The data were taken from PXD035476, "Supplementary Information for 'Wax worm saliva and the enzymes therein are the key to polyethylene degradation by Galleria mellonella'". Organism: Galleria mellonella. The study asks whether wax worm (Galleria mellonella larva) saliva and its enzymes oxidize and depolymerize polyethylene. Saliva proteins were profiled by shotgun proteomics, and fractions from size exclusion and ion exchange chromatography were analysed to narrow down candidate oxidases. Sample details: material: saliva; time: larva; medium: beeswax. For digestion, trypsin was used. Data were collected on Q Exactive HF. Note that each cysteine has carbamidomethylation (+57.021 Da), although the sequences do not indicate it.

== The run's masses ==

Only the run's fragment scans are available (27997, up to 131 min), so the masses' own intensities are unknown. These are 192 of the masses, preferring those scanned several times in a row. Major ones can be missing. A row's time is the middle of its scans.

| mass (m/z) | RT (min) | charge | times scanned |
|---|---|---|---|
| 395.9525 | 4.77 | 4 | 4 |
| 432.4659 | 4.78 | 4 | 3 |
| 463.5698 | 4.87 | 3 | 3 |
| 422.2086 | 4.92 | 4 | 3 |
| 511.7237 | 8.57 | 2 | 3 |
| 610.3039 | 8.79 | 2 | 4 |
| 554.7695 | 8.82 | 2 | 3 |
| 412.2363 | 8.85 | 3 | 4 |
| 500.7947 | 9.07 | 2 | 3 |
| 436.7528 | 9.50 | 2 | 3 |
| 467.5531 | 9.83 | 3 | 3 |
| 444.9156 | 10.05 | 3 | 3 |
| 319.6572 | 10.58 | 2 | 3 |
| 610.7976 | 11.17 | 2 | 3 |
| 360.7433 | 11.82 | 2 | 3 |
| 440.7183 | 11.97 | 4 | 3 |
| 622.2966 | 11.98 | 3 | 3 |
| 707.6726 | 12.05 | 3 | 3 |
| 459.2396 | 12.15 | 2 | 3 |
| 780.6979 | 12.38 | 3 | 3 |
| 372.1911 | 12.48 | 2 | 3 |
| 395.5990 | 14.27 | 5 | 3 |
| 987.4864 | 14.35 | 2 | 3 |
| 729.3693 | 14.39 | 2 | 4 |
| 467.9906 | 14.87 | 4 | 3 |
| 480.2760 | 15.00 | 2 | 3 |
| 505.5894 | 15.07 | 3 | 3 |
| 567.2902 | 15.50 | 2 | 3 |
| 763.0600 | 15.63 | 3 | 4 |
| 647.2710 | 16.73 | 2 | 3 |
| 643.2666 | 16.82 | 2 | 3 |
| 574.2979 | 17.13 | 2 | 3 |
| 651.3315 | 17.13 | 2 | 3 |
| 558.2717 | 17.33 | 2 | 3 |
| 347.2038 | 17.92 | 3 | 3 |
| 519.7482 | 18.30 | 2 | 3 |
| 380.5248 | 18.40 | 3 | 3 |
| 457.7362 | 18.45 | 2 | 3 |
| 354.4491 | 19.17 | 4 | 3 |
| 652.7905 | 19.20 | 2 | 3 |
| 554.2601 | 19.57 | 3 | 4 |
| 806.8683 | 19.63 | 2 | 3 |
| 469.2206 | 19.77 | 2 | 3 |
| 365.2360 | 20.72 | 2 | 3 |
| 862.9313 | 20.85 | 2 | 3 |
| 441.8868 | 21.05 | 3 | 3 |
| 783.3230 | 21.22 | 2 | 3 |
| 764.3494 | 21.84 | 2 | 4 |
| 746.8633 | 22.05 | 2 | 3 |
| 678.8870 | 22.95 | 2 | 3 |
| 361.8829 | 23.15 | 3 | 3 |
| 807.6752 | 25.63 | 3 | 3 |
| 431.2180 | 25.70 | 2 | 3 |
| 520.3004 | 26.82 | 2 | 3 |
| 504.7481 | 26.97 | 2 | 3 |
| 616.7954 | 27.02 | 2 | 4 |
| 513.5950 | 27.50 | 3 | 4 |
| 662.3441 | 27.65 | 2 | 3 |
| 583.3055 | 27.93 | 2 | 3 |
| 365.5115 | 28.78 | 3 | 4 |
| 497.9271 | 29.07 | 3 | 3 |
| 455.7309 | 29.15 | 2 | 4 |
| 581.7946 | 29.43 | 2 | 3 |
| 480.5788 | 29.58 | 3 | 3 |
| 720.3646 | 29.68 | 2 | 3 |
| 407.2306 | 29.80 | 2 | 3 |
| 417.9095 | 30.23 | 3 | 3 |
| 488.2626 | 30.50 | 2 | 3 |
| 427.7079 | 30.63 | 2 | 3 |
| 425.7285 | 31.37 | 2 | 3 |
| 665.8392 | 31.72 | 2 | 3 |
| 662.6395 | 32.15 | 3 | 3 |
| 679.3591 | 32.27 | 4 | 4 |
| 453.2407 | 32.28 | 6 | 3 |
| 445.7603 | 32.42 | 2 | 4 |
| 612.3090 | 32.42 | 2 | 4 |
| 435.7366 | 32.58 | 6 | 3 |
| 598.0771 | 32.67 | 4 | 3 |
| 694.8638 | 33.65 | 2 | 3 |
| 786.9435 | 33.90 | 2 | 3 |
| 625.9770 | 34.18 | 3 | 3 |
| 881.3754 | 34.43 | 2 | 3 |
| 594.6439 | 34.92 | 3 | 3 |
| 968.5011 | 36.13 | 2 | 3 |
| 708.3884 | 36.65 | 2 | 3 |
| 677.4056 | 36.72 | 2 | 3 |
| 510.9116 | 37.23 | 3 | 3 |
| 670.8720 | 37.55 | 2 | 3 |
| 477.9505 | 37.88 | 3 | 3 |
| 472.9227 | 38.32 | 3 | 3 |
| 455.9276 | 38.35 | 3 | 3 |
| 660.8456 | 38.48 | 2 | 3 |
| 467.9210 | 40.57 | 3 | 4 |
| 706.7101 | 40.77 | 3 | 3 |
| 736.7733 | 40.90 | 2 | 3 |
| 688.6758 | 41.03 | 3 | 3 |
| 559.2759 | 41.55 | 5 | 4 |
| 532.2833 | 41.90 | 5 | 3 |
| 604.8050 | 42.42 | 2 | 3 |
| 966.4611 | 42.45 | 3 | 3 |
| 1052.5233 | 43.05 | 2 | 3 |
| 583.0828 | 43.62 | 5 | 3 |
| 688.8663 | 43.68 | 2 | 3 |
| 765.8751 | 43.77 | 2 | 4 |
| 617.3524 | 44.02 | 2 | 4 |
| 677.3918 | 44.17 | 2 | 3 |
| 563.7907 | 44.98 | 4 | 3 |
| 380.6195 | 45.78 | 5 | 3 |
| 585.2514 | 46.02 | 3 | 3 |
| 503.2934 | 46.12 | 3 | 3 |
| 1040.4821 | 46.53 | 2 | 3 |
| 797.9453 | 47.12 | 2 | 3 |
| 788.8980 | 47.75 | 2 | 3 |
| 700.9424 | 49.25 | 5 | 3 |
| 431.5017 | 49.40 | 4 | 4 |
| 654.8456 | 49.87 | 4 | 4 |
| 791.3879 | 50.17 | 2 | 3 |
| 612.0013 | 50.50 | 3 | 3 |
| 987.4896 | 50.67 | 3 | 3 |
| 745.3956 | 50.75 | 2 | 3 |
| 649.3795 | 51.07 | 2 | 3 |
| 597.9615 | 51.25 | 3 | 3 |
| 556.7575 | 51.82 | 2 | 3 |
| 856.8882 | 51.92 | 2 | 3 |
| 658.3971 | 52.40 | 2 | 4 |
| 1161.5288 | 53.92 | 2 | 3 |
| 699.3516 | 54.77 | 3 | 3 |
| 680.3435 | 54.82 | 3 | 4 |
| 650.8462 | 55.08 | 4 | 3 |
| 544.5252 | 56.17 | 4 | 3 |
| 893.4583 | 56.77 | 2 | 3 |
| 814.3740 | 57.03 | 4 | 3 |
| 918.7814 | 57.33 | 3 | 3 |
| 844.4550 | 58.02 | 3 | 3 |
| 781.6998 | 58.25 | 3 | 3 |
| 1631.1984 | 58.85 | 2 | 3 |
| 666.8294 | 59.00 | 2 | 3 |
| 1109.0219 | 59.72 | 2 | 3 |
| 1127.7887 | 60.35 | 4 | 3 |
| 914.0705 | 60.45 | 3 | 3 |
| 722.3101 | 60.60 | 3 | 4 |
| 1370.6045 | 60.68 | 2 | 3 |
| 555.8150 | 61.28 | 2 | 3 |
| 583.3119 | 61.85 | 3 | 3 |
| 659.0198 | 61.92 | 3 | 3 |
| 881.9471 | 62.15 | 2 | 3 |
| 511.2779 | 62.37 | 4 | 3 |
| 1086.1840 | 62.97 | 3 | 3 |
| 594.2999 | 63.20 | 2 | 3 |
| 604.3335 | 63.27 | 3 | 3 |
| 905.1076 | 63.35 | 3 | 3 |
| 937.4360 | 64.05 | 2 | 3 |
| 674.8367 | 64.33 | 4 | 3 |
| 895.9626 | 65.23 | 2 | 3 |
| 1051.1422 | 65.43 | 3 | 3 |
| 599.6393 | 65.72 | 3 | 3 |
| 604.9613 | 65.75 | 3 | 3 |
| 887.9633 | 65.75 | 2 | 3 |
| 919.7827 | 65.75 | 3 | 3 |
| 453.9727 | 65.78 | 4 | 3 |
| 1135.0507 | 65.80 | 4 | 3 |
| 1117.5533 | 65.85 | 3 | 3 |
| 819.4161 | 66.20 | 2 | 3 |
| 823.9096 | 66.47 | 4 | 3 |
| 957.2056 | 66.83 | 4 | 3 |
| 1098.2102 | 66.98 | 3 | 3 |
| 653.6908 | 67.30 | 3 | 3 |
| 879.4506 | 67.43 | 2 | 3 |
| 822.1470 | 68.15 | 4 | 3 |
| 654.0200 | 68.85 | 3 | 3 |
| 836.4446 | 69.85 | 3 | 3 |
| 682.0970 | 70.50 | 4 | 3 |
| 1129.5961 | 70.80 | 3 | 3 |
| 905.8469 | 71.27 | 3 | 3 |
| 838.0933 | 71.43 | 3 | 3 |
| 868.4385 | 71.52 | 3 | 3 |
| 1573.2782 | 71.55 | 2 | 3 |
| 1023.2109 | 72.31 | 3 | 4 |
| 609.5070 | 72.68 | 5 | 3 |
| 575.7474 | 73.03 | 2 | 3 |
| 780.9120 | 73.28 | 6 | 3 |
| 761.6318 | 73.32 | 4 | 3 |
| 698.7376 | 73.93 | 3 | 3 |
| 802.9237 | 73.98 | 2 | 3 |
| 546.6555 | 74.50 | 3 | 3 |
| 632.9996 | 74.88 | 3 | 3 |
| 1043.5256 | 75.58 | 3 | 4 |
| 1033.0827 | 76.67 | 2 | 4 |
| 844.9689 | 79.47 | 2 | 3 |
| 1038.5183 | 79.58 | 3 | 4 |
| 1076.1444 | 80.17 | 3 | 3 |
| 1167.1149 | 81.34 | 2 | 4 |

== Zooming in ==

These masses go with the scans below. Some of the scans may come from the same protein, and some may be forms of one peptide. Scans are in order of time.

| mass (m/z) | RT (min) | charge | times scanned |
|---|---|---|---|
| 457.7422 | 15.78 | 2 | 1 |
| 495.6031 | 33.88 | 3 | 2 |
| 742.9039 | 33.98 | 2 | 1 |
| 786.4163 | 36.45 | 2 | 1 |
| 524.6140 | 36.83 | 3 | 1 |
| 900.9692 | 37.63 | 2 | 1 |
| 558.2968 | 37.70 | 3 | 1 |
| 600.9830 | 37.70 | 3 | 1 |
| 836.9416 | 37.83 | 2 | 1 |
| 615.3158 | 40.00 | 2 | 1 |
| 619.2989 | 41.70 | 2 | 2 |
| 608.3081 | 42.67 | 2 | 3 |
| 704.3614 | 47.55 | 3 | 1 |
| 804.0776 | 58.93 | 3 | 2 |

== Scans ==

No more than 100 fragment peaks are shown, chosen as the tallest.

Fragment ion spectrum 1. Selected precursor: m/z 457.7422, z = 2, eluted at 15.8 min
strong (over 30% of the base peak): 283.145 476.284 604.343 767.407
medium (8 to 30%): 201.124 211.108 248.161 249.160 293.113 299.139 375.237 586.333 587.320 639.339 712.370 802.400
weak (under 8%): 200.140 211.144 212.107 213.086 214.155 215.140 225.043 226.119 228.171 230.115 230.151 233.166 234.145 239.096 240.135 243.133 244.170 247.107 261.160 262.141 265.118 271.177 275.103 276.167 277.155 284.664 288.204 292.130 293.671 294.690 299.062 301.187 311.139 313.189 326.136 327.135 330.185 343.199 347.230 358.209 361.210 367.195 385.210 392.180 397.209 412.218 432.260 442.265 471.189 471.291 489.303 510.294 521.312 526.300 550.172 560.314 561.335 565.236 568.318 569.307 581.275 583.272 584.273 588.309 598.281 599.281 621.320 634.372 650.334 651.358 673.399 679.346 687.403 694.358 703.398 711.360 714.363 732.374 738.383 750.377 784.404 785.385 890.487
Best hit: FYQTSLR
Est. probability: 99%
Source protein: Arylphorin (LOC113516268, Q24995)
Marked peaks: {"int. SL": 201.12, "int. QT": 230.12, "y2-17": 271.18, "a2": 283.15, "y2": 288.20, "int. YQ": 292.13, "y5-18^2": 293.67, "b2": 311.14, "y3-17": 358.21, "y3": 375.24, "y4": 476.28, "y5-18": 586.33, "y5-17": 587.32, "y5": 604.34, "y6-17": 750.38, "y6": 767.41}

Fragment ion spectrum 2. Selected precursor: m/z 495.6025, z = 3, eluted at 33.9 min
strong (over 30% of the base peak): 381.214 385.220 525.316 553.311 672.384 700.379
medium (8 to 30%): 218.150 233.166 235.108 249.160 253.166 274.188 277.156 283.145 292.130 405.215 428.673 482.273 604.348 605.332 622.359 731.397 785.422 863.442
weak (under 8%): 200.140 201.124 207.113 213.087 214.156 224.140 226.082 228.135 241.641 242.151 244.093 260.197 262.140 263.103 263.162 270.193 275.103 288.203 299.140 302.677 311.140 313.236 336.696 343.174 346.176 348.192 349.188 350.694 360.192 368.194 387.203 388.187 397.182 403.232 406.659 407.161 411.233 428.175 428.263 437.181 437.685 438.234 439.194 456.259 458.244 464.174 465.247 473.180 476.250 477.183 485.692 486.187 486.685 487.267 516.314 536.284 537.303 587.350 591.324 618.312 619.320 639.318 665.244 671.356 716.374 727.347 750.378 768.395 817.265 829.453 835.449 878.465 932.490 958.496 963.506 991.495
Best hit: LRDPAFYQLYAK
Est. probability: 99%
Source protein: Arylphorin (LOC113516268, Q24995)
Marked peaks: {"y2-18": 200.14, "y2-17": 201.12, "int. YA-28": 207.11, "int. DP": 213.09, "int. QL-28": 214.16, "y2": 218.15, "int. YA": 235.11, "b4^2": 241.64, "int. QL": 242.15, "b2-17": 253.17, "b2": 270.19, "b5^2": 277.16, "int. FY-28": 283.15, "int. YQ": 292.13, "int. FY": 311.14, "int. LYA": 348.19, "b6^2": 350.69, "b3-17": 368.19, "y3": 381.21, "b3": 385.22, "int. YQL": 405.22, "b4-17": 465.25, "int. QLYA": 476.25, "b4": 482.27, "a5": 525.32, "b5-17": 536.28, "b5": 553.31, "y5-17": 605.33, "y5": 622.36, "a6": 672.38, "b6": 700.38, "y6-17": 768.40, "y6": 785.42, "a7": 835.45, "b7": 863.44, "y7": 932.49, "a8": 963.51, "b8": 991.50}

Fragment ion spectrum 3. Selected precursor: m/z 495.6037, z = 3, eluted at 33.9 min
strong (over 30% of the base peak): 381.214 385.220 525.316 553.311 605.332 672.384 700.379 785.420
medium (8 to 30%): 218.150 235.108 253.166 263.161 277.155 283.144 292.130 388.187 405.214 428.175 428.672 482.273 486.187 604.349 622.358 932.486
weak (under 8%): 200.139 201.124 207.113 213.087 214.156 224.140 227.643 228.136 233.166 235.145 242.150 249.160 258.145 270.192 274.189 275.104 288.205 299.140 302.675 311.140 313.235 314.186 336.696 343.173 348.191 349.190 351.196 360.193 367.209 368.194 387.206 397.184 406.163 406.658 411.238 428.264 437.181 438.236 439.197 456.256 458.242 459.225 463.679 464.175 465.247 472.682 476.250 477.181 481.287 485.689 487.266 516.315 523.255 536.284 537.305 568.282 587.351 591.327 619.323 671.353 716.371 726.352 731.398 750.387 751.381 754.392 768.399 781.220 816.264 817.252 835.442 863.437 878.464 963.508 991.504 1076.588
Same precursor as scan 2 and at about the same time. The peaks in common include scan 2's b6, b7, b8, y2, y3, y5, y6 and y7.
Best hit: LRDPAFYQLYAK
Est. probability: 99%
Source protein: Arylphorin (LOC113516268, Q24995)
Marked peaks: {"y2-18": 200.14, "y2-17": 201.12, "int. YA-28": 207.11, "int. DP": 213.09, "int. QL-28": 214.16, "y2": 218.15, "int. YA": 235.11, "int. QL": 242.15, "b2-17": 253.17, "b2": 270.19, "b5^2": 277.16, "int. FY-28": 283.14, "int. YQ": 292.13, "int. FY": 311.14, "int. LYA": 348.19, "b3-18": 367.21, "b3-17": 368.19, "y3": 381.21, "b3": 385.22, "int. YQL": 405.21, "int. FYQ": 439.20, "b4-17": 465.25, "int. QLYA": 476.25, "b4": 482.27, "a5": 525.32, "b5-17": 536.28, "b5": 553.31, "y5-17": 605.33, "y5": 622.36, "a6": 672.38, "b6": 700.38, "y6-17": 768.40, "y6": 785.42, "a7": 835.44, "b7": 863.44, "y7": 932.49, "a8": 963.51, "b8": 991.50}

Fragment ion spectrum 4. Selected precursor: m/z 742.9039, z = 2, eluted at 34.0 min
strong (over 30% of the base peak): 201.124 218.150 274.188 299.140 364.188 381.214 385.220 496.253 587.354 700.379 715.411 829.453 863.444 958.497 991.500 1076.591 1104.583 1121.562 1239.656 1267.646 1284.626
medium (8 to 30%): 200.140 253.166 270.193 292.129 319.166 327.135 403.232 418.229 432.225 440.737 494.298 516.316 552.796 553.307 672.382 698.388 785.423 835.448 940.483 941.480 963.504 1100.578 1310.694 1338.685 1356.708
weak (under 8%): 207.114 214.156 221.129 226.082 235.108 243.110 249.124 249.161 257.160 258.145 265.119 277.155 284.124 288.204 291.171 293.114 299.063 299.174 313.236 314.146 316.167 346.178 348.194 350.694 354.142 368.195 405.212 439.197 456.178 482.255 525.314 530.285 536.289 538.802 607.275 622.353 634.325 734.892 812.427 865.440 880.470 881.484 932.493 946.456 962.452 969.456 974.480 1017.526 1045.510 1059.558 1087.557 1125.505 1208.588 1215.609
Same neutral mass as scan 3, in a different charge state and at about the same time. The peaks in common include scan 3's b6, b7, b8, y2, y3, y5, y6 and y7.
Best hit: LRDPAFYQLYAK
Est. probability: 99%
Source protein: Arylphorin (LOC113516268, Q24995)
Marked peaks: {"y2-18": 200.14, "y2-17": 201.12, "int. YA-28": 207.11, "y2": 218.15, "int. YA": 235.11, "int. LY-28": 249.16, "b2-17": 253.17, "b2": 270.19, "int. LY": 277.16, "int. DPA": 284.12, "int. YQ": 292.13, "int. PAF": 316.17, "int. LYA": 348.19, "b6^2": 350.69, "y3-17": 364.19, "b3-17": 368.20, "y3": 381.21, "b3": 385.22, "int. YQL": 405.21, "b7^2": 432.23, "int. FYQ": 439.20, "y4": 494.30, "b8^2": 496.25, "a5": 525.31, "b5-17": 536.29, "b9^2": 552.80, "b5": 553.31, "y5": 622.35, "b10^2": 634.33, "a6": 672.38, "b6": 700.38, "y6": 785.42, "a7": 835.45, "b7": 863.44, "y7": 932.49, "a8": 963.50, "b8-17": 974.48, "b8": 991.50, "a9": 1076.59, "b9-17": 1087.56, "y9": 1100.58, "b9": 1104.58, "y10": 1215.61, "a10": 1239.66, "b10": 1267.65, "a11": 1310.69, "b11": 1338.69}

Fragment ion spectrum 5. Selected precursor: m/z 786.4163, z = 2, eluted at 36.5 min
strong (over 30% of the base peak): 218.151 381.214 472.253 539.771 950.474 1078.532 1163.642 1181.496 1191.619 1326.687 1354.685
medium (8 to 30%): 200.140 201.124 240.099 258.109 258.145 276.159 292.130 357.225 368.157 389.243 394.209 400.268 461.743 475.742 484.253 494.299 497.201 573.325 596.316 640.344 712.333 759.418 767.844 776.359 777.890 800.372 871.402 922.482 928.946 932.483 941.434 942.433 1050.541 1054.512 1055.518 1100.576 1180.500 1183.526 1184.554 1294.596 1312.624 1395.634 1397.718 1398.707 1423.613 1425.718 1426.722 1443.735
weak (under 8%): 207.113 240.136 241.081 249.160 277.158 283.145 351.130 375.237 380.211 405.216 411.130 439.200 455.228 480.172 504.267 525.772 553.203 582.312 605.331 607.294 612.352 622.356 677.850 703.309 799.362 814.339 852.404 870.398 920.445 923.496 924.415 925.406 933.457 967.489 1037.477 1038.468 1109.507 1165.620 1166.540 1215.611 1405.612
Compared with scan 4, the neutral mass is about 87.02 Da heavier. Recurring here: scan 4's y2, y3, y4, y5, y7, y9 and y10. Shifted by that mass, divided by the ion's charge: scan 4's b2 to 357.23 (b3 here), b3 to 472.25 (b4 here), b5 to 640.34 (b6 here), b6^2 to 394.21 (b7^2 here), b7 to 950.47 (b8 here).
Best hit: SLRDPAFYQLYAK
Est. probability: 99%
Source protein: Arylphorin (LOC113516268, Q24995)
Marked peaks: {"y2-18": 200.14, "b2": 201.12, "y2": 218.15, "int. LY-28": 249.16, "int. LY": 277.16, "int. YQ": 292.13, "b3": 357.23, "y3": 381.21, "b7^2": 394.21, "int. YQL": 405.22, "int. FYQ": 439.20, "b4-17": 455.23, "b4": 472.25, "b8^2": 475.74, "y4": 494.30, "b9^2": 539.77, "b10^2": 596.32, "y5-17": 605.33, "a6": 612.35, "y5": 622.36, "b6": 640.34, "b11^2": 677.85, "a8": 922.48, "y7": 932.48, "b8-17": 933.46, "b8": 950.47, "a9": 1050.54, "b9": 1078.53, "y9": 1100.58, "b10": 1191.62, "y10": 1215.61, "a11": 1326.69, "b11": 1354.69, "a12": 1397.72, "b12": 1425.72, "b12 isotope": 1426.72}

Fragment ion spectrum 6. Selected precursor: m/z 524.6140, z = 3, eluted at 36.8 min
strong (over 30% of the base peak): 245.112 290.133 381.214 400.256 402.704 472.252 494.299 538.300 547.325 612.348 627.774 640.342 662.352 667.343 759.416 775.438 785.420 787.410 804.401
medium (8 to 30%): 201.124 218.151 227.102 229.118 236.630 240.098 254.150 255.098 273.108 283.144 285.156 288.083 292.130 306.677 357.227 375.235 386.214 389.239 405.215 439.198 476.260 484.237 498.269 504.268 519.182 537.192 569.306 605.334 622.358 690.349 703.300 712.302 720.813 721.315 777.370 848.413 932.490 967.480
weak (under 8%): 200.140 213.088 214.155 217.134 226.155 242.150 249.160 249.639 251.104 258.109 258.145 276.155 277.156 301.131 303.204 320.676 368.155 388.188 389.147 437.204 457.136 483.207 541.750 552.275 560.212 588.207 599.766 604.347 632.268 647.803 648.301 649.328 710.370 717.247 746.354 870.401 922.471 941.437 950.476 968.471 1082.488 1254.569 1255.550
The same neutral mass as scan 5, at another charge and at about the same time. Shared peaks include that scan's b4, b6, b8, y2, y3, y4, y5 and y7.
Best hit: SLRDPAFYQLYAK
Est. probability: 99%
Source protein: Arylphorin (LOC113516268, Q24995)
Marked peaks: {"y2-18": 200.14, "b2": 201.12, "y2": 218.15, "b4^2": 236.63, "b5^2": 285.16, "b6^2": 320.68, "b3": 357.23, "y3": 381.21, "int. YQL": 405.22, "int. FYQ": 439.20, "b4": 472.25, "y4": 494.30, "b5-17": 552.28, "b5": 569.31, "y5-17": 605.33, "a6": 612.35, "y5": 622.36, "b6": 640.34, "a7": 759.42, "y6": 785.42, "b7": 787.41, "y7": 932.49, "b8": 950.48}

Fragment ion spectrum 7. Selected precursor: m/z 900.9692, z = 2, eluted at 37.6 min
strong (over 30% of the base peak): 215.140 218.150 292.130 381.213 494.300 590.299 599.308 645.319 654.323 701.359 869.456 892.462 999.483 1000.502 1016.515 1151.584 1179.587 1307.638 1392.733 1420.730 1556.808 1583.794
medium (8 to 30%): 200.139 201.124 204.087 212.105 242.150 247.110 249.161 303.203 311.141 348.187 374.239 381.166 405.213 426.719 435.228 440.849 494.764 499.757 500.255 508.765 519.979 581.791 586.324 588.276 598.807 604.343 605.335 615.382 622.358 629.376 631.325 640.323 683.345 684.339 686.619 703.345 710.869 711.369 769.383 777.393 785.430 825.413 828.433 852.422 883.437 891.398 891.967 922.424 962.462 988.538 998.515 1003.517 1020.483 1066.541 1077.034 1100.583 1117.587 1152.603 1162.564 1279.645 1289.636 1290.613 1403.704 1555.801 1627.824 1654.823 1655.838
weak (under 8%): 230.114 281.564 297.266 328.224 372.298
Relative to scan 6, this peptide measures about 229.10 Da heavier. The peaks in common include that scan's y2, y3, y4, y5 and y6. Moved by the same mass, divided by the ion's charge: that scan's b3 to 586.32 (b5 here), b4 to 701.36 (b6 here), b6 to 869.46 (b8 here), b6^2 to 435.23 (b8^2 here), b7 to 1016.52 (b9 here).
Best hit: QTSLRDPAFYQLYAK
Est. probability: 99%
Source protein: Arylphorin (LOC113516268, Q24995)
Marked peaks: {"y2-18": 200.14, "y2-17": 201.12, "b2-18": 212.11, "y2": 218.15, "b2": 230.11, "int. QL": 242.15, "int. YQ": 292.13, "int. FY": 311.14, "y3": 381.21, "int. YQL": 405.21, "b8-17^2": 426.72, "b8^2": 435.23, "y4": 494.30, "b9-18^2": 499.76, "b9-17^2": 500.26, "b9^2": 508.77, "b10-17^2": 581.79, "b5": 586.32, "b10^2": 590.30, "y10-18^2": 599.31, "y5-17": 605.34, "y5": 622.36, "b11-18^2": 645.32, "b11^2": 654.32, "b6-18": 683.35, "b6-17": 684.34, "b6": 701.36, "b12^2": 710.87, "b12^2 isotope": 711.37, "y6": 785.43, "y14-17^2": 828.43, "b8-17": 852.42, "b8": 869.46, "precursor-18^2": 891.97, "precursor-17^2": 892.46, "b9-18": 998.52, "b9-17": 999.48, "y8": 1003.52, "b9": 1016.52, "y9": 1100.58, "a10": 1151.58, "b10-17": 1162.56, "b10": 1179.59, "a11": 1279.65, "b11-18": 1289.64, "b11-17": 1290.61, "b11": 1307.64, "a12": 1392.73, "b12-17": 1403.70, "b12": 1420.73, "a13": 1555.80, "a13 isotope": 1556.81, "b13": 1583.79, "b14": 1654.82, "y14-17": 1655.84}

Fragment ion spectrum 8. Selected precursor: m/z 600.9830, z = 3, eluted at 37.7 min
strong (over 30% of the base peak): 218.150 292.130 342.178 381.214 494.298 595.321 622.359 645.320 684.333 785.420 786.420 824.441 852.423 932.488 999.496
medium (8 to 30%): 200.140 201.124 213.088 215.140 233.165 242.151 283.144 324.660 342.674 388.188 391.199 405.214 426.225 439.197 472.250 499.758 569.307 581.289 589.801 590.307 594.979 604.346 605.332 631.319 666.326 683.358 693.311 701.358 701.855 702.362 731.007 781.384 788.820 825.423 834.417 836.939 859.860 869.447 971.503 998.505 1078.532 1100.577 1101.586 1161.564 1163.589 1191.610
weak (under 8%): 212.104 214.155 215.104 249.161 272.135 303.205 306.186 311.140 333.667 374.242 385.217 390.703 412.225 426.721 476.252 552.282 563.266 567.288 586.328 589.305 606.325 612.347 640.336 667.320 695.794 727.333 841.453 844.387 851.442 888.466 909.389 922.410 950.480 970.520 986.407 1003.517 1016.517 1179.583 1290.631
The same neutral mass as scan 7, in a different charge state and at about the same time. Recurring here: scan 7's b10, y2, y3, y4, y5, y6, y8 and y9.
Best hit: QTSLRDPAFYQLYAK
Est. probability: 99%
Source protein: Arylphorin (LOC113516268, Q24995)
Marked peaks: {"y2-18": 200.14, "y2-17": 201.12, "b2-18": 212.10, "b2-17": 213.09, "int. QL-28": 214.16, "y2": 218.15, "int. QL": 242.15, "int. RD": 272.14, "int. FY-28": 283.14, "int. YQ": 292.13, "int. FY": 311.14, "b6-18^2": 342.18, "y3": 381.21, "int. LRD": 385.22, "b7-18^2": 390.70, "b7-17^2": 391.20, "int. YQL": 405.21, "b8-18^2": 426.23, "int. FYQ": 439.20, "int. SLRD": 472.25, "int. QLYA": 476.25, "y4": 494.30, "b9-18^2": 499.76, "int. FYQL": 552.28, "b5-17": 569.31, "b10-18^2": 581.29, "b5": 586.33, "precursor-18^3": 594.98, "y5-17": 605.33, "y5": 622.36, "b11-18^2": 645.32, "b6-17": 684.33, "b6": 701.36, "b12-18^2": 701.86, "b12-18^2 isotope": 702.36, "b7-17": 781.38, "y6": 785.42, "y13^2": 786.42, "y14^2": 836.94, "a8": 841.45, "b8-18": 851.44, "b8-17": 852.42, "b8": 869.45, "y7": 932.49, "b9-18": 998.51, "b9-17": 999.50, "y8": 1003.52, "b9": 1016.52, "y9": 1100.58, "y9 isotope": 1101.59, "b10-18": 1161.56, "b10": 1179.58}

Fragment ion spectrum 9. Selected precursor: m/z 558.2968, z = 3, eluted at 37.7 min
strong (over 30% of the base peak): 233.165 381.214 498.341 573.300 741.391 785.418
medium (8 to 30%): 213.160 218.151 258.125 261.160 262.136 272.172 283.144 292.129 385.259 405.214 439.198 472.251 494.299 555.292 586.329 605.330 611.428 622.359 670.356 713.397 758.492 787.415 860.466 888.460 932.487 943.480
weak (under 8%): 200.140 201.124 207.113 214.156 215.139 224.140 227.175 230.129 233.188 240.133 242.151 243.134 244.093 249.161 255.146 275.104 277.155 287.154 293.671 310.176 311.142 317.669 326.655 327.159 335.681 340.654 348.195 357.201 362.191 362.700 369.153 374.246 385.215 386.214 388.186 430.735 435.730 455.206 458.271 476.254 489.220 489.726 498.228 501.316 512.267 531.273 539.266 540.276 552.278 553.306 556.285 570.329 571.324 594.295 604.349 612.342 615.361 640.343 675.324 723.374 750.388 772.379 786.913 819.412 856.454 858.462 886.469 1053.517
Relative to scan 6, the neutral mass is about 101.05 Da heavier. The peaks in common include scan 6's y2, y3, y4, y5, y6 and y7. Shifted by that mass, divided by the ion's charge: that scan's b3 to 458.27 (b4 here), b4 to 573.30 (b5 here), b4^2 to 287.15 (b5^2 here), b5 to 670.36 (b6 here), b5^2 to 335.68 (b6^2 here).
Best hit: TSLRDPAFYQLYAK
Est. probability: 99%
Source protein: Arylphorin (LOC113516268, Q24995)
Marked peaks: {"y2-18": 200.14, "y2-17": 201.12, "y2": 218.15, "b5^2": 287.15, "b6^2": 335.68, "int. LYA": 348.20, "b7-18^2": 362.19, "y3": 381.21, "int. YQL": 405.21, "b8-18^2": 435.73, "int. FYQ": 439.20, "b4": 458.27, "int. SLRD": 472.25, "int. QLYA": 476.25, "y4": 494.30, "b5-18": 555.29, "b5": 573.30, "y5-17": 605.33, "y5": 622.36, "b6": 670.36, "a7": 713.40, "b7-18": 723.37, "b7": 741.39, "y6": 785.42, "a8": 860.47, "b8": 888.46, "y7": 932.49}

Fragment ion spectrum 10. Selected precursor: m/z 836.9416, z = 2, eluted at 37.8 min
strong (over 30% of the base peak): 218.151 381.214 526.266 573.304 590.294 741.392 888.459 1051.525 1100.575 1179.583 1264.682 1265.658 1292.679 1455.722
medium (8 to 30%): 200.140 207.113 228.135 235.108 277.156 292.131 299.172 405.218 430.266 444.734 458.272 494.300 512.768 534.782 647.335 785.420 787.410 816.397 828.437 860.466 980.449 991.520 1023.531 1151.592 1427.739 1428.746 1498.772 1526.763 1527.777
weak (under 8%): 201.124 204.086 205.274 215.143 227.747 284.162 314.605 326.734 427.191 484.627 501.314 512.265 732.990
Same neutral mass as scan 9, at another charge and at about the same time. Recurring here: that scan's b4, b5, b7, b8, y2, y3, y4 and y6.
Best hit: TSLRDPAFYQLYAK
Est. probability: 99%
Source protein: Arylphorin (LOC113516268, Q24995)
Marked peaks: {"y2-18": 200.14, "y2-17": 201.12, "int. YA-28": 207.11, "y2": 218.15, "int. YA": 235.11, "int. LY": 277.16, "b3-18": 284.16, "int. YQ": 292.13, "y3": 381.21, "b8^2": 444.73, "b4": 458.27, "y4": 494.30, "b9^2": 526.27, "b5": 573.30, "b10^2": 590.29, "b7": 741.39, "y6": 785.42, "precursor-17^2": 828.44, "a8": 860.47, "b8": 888.46, "a9": 1023.53, "b9": 1051.53, "y9": 1100.58, "a10": 1151.59, "b10": 1179.58, "b11": 1292.68, "a12": 1427.74, "a12 isotope": 1428.75, "b12": 1455.72, "a13": 1498.77, "b13": 1526.76, "b13 isotope": 1527.78}

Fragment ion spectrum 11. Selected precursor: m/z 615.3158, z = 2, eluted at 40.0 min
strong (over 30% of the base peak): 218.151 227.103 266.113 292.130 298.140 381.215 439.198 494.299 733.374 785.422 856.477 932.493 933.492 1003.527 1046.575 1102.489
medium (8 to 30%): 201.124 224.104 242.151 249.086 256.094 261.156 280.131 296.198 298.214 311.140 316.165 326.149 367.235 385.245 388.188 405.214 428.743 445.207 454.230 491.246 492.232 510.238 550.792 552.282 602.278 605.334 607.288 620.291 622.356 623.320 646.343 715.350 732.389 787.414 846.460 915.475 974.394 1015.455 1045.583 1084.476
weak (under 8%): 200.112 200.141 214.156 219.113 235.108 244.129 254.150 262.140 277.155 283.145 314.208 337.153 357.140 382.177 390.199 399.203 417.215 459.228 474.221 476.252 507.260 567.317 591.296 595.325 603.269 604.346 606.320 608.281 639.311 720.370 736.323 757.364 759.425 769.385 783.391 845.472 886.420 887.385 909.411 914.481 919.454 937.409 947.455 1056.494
Best hit: no reliable match

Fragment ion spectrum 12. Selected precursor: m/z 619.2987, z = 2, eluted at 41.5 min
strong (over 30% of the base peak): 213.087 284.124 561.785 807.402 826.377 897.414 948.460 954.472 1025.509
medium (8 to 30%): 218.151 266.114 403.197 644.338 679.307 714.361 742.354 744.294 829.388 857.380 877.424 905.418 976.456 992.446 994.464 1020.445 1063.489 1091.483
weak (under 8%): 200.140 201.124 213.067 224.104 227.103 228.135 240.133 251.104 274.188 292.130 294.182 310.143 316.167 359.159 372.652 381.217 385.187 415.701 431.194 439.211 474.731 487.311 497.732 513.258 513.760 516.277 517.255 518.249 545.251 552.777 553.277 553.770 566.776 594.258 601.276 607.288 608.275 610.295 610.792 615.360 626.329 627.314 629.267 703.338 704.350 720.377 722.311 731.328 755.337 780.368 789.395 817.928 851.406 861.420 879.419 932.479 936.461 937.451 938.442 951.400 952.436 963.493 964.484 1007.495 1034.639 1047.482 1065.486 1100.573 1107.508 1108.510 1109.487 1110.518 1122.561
Best hit: not identified

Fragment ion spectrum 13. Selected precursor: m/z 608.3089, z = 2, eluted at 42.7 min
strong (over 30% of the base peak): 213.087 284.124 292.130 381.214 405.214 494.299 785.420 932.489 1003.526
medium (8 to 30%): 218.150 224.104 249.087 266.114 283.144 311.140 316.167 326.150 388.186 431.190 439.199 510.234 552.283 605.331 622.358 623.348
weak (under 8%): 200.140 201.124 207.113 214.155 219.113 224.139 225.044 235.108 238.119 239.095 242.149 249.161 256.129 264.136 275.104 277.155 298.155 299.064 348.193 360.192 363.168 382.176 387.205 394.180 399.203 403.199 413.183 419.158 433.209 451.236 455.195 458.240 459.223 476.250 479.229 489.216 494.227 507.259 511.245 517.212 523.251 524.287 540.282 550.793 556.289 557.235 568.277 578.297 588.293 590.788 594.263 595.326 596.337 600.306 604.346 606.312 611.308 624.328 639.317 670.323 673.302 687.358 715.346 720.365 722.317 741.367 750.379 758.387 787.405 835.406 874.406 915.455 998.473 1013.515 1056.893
Compared with scan 2, this peptide measures about 269.18 Da lighter. The peaks in common include that scan's y2, y3, y5, y6 and y7. Moved by the same mass: that scan's b4 to 213.09 (b2 here), b5 to 284.12 (b3 here), b6 to 431.19 (b4 here), b8 to 722.32 (b6 here).
Best hit: DPAFYQLYAK
Est. probability: 99%
Source protein: Arylphorin (LOC113516268, Q24995)
Marked peaks: {"y2-18": 200.14, "y2-17": 201.12, "int. YA-28": 207.11, "b2": 213.09, "int. QL-28": 214.16, "y2": 218.15, "int. AF": 219.11, "int. YA": 235.11, "int. QL": 242.15, "int. LY-28": 249.16, "a3": 256.13, "int. YQ-28": 264.14, "b3-18": 266.11, "int. LY": 277.16, "int. FY-28": 283.14, "b3": 284.12, "int. YQ": 292.13, "int. FY": 311.14, "int. PAF": 316.17, "int. LYA": 348.19, "y3": 381.21, "int. AFY": 382.18, "a4": 403.20, "int. YQL": 405.21, "b4-18": 413.18, "b4": 431.19, "int. FYQ": 439.20, "y7-17^2": 458.24, "int. QLYA": 476.25, "int. PAFY": 479.23, "y4": 494.30, "int. AFYQ": 510.23, "y9^2": 550.79, "int. FYQL": 552.28, "int. YQLY": 568.28, "y5-17": 605.33, "y5": 622.36, "b6": 722.32, "y6": 785.42, "b7": 835.41, "y7-17": 915.46, "y7": 932.49, "b8": 998.47, "y8": 1003.53}

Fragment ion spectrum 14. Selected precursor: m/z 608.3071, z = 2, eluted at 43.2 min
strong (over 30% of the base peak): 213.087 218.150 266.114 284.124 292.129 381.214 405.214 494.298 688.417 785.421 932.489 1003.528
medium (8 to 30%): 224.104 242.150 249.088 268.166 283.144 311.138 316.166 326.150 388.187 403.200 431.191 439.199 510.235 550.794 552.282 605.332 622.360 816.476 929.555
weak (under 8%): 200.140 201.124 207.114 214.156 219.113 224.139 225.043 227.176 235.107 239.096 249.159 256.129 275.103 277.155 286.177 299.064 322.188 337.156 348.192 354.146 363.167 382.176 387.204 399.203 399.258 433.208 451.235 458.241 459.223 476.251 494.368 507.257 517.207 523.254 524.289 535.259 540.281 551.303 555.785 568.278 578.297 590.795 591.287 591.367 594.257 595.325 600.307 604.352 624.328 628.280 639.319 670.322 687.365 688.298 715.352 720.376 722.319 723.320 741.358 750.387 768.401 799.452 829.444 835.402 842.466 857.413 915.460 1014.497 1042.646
Same precursor as scan 13. The peaks in common include scan 13's y2, y3, y4, y5, y6, y7, y8 and y9^2.
Best hit: DPAFYQLYAK
Est. probability: 99%
Source protein: Arylphorin (LOC113516268, Q24995)
Marked peaks: {"y2-18": 200.14, "y2-17": 201.12, "int. YA-28": 207.11, "b2": 213.09, "int. QL-28": 214.16, "y2": 218.15, "int. AF": 219.11, "int. YA": 235.11, "int. QL": 242.15, "int. LY-28": 249.16, "a3": 256.13, "b3-18": 266.11, "int. LY": 277.16, "int. FY-28": 283.14, "b3": 284.12, "int. YQ": 292.13, "int. FY": 311.14, "int. PAF": 316.17, "int. LYA": 348.19, "y3": 381.21, "int. AFY": 382.18, "a4": 403.20, "int. YQL": 405.21, "b4": 431.19, "int. FYQ": 439.20, "int. QLYA": 476.25, "y4": 494.30, "int. AFYQ": 510.24, "y9^2": 550.79, "int. FYQL": 552.28, "int. YQLY": 568.28, "b5": 594.26, "y5-17": 605.33, "y5": 622.36, "int. PAFYQL": 720.38, "b6": 722.32, "y6-17": 768.40, "y6": 785.42, "b7": 835.40, "y7-17": 915.46, "y7": 932.49, "y8": 1003.53}

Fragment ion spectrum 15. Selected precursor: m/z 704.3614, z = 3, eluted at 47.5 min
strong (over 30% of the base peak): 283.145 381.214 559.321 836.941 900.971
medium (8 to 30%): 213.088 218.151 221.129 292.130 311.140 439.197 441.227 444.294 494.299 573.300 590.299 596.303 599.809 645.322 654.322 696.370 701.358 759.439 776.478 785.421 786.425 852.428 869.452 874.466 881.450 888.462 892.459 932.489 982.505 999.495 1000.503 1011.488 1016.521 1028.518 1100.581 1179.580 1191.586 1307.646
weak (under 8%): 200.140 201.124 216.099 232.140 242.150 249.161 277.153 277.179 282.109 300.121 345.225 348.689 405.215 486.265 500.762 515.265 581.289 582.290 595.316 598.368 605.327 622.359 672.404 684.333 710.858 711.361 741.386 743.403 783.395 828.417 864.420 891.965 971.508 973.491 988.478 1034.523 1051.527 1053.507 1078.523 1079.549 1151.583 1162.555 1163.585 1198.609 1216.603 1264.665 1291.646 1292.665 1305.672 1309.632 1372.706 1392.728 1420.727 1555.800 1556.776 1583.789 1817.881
Relative to scan 8, this peptide measures about 310.14 Da heavier. Recurring here: that scan's y2, y3, y4, y5, y6, y7, y9 and y14^2. Shifted by that mass: that scan's b6 to 1011.49 (b8 here), b8 to 1179.58 (b10 here).
Best hit: FYQTSLRDPAFYQLYAK
Est. probability: 99%
Source protein: Arylphorin (LOC113516268, Q24995)
Marked peaks: {"y2-18": 200.14, "y2-17": 201.12, "int. DP": 213.09, "y2": 218.15, "int. QL": 242.15, "a2": 283.15, "int. YQ": 292.13, "b2": 311.14, "y3": 381.21, "int. YQL": 405.22, "b3": 439.20, "y4": 494.30, "b10-18^2": 581.29, "b10^2": 590.30, "y5-17": 605.33, "y5": 622.36, "y6": 785.42, "y14^2": 836.94, "y15-18^2": 891.97, "y15-17^2": 892.46, "y15^2": 900.97, "y7": 932.49, "y16-18^2": 973.49, "y16^2": 982.51, "b8": 1011.49, "y9": 1100.58, "a10": 1151.58, "b10-17": 1162.56, "b10": 1179.58, "b11-17": 1309.63}

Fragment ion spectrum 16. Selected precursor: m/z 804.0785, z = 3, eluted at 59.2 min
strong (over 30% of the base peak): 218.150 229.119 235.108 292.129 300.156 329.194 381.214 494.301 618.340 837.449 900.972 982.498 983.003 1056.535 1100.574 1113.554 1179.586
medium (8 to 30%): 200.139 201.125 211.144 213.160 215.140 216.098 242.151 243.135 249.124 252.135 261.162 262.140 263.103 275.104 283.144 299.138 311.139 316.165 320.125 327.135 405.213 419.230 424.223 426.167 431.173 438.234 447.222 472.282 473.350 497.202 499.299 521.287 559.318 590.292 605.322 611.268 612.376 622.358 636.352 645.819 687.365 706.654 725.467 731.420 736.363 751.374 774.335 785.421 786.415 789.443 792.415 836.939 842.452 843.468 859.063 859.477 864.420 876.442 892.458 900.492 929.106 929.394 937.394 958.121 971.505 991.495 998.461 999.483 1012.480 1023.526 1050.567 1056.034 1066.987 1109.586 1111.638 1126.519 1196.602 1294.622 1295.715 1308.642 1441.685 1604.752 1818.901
Compared with scan 15, the neutral mass is about 299.15 Da heavier. Shared peaks include scan 15's y3, y4, y5, y6, y9, y14^2, y15^2 and y16^2.
Best hit: ALDFYQTSLRDPAFYQLYAK
Est. probability: 99%
Source protein: Arylphorin (LOC113516268, Q24995)
Marked peaks: {"y2-18": 200.14, "y2-17": 201.13, "y2": 218.15, "b3": 300.16, "int. PAF": 316.17, "y3": 381.21, "int. YQL": 405.21, "a4": 419.23, "int. DFY": 426.17, "b4": 447.22, "y4": 494.30, "y5": 622.36, "y6": 785.42, "y13^2": 786.42, "y14^2": 836.94, "y15-17^2": 892.46, "y15^2": 900.97, "y16^2": 982.50, "y16^2 isotope": 983.00, "y17^2": 1056.03, "y17^2 isotope": 1056.54, "y9": 1100.57, "y18^2": 1113.55}

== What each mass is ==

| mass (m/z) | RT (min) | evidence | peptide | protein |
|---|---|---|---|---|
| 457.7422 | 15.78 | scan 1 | FYQTSLR | LOC113516268 |
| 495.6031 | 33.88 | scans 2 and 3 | LRDPAFYQLYAK | LOC113516268 |
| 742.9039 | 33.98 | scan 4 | LRDPAFYQLYAK | LOC113516268 |
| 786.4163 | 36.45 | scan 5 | SLRDPAFYQLYAK | LOC113516268 |
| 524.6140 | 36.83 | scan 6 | SLRDPAFYQLYAK | LOC113516268 |
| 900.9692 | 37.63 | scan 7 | QTSLRDPAFYQLYAK | LOC113516268 |
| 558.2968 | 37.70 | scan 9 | TSLRDPAFYQLYAK | LOC113516268 |
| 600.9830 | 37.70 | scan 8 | QTSLRDPAFYQLYAK | LOC113516268 |
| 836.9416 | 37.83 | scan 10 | TSLRDPAFYQLYAK | LOC113516268 |
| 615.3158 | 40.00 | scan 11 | unassigned | - |
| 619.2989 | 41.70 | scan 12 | unassigned | - |
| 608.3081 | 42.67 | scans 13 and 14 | DPAFYQLYAK | LOC113516268 |
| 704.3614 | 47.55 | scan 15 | FYQTSLRDPAFYQLYAK | LOC113516268 |
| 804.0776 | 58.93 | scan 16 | ALDFYQTSLRDPAFYQLYAK | LOC113516268 |

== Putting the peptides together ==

- Scans 1, 2, 3, 4, 5, 6, 7, 8, 9, 10, 13, 14, 15 and 16: 8 peptides of Arylphorin (LOC113516268, Q24995). These scans cover residues 417-436 of its 702 residues.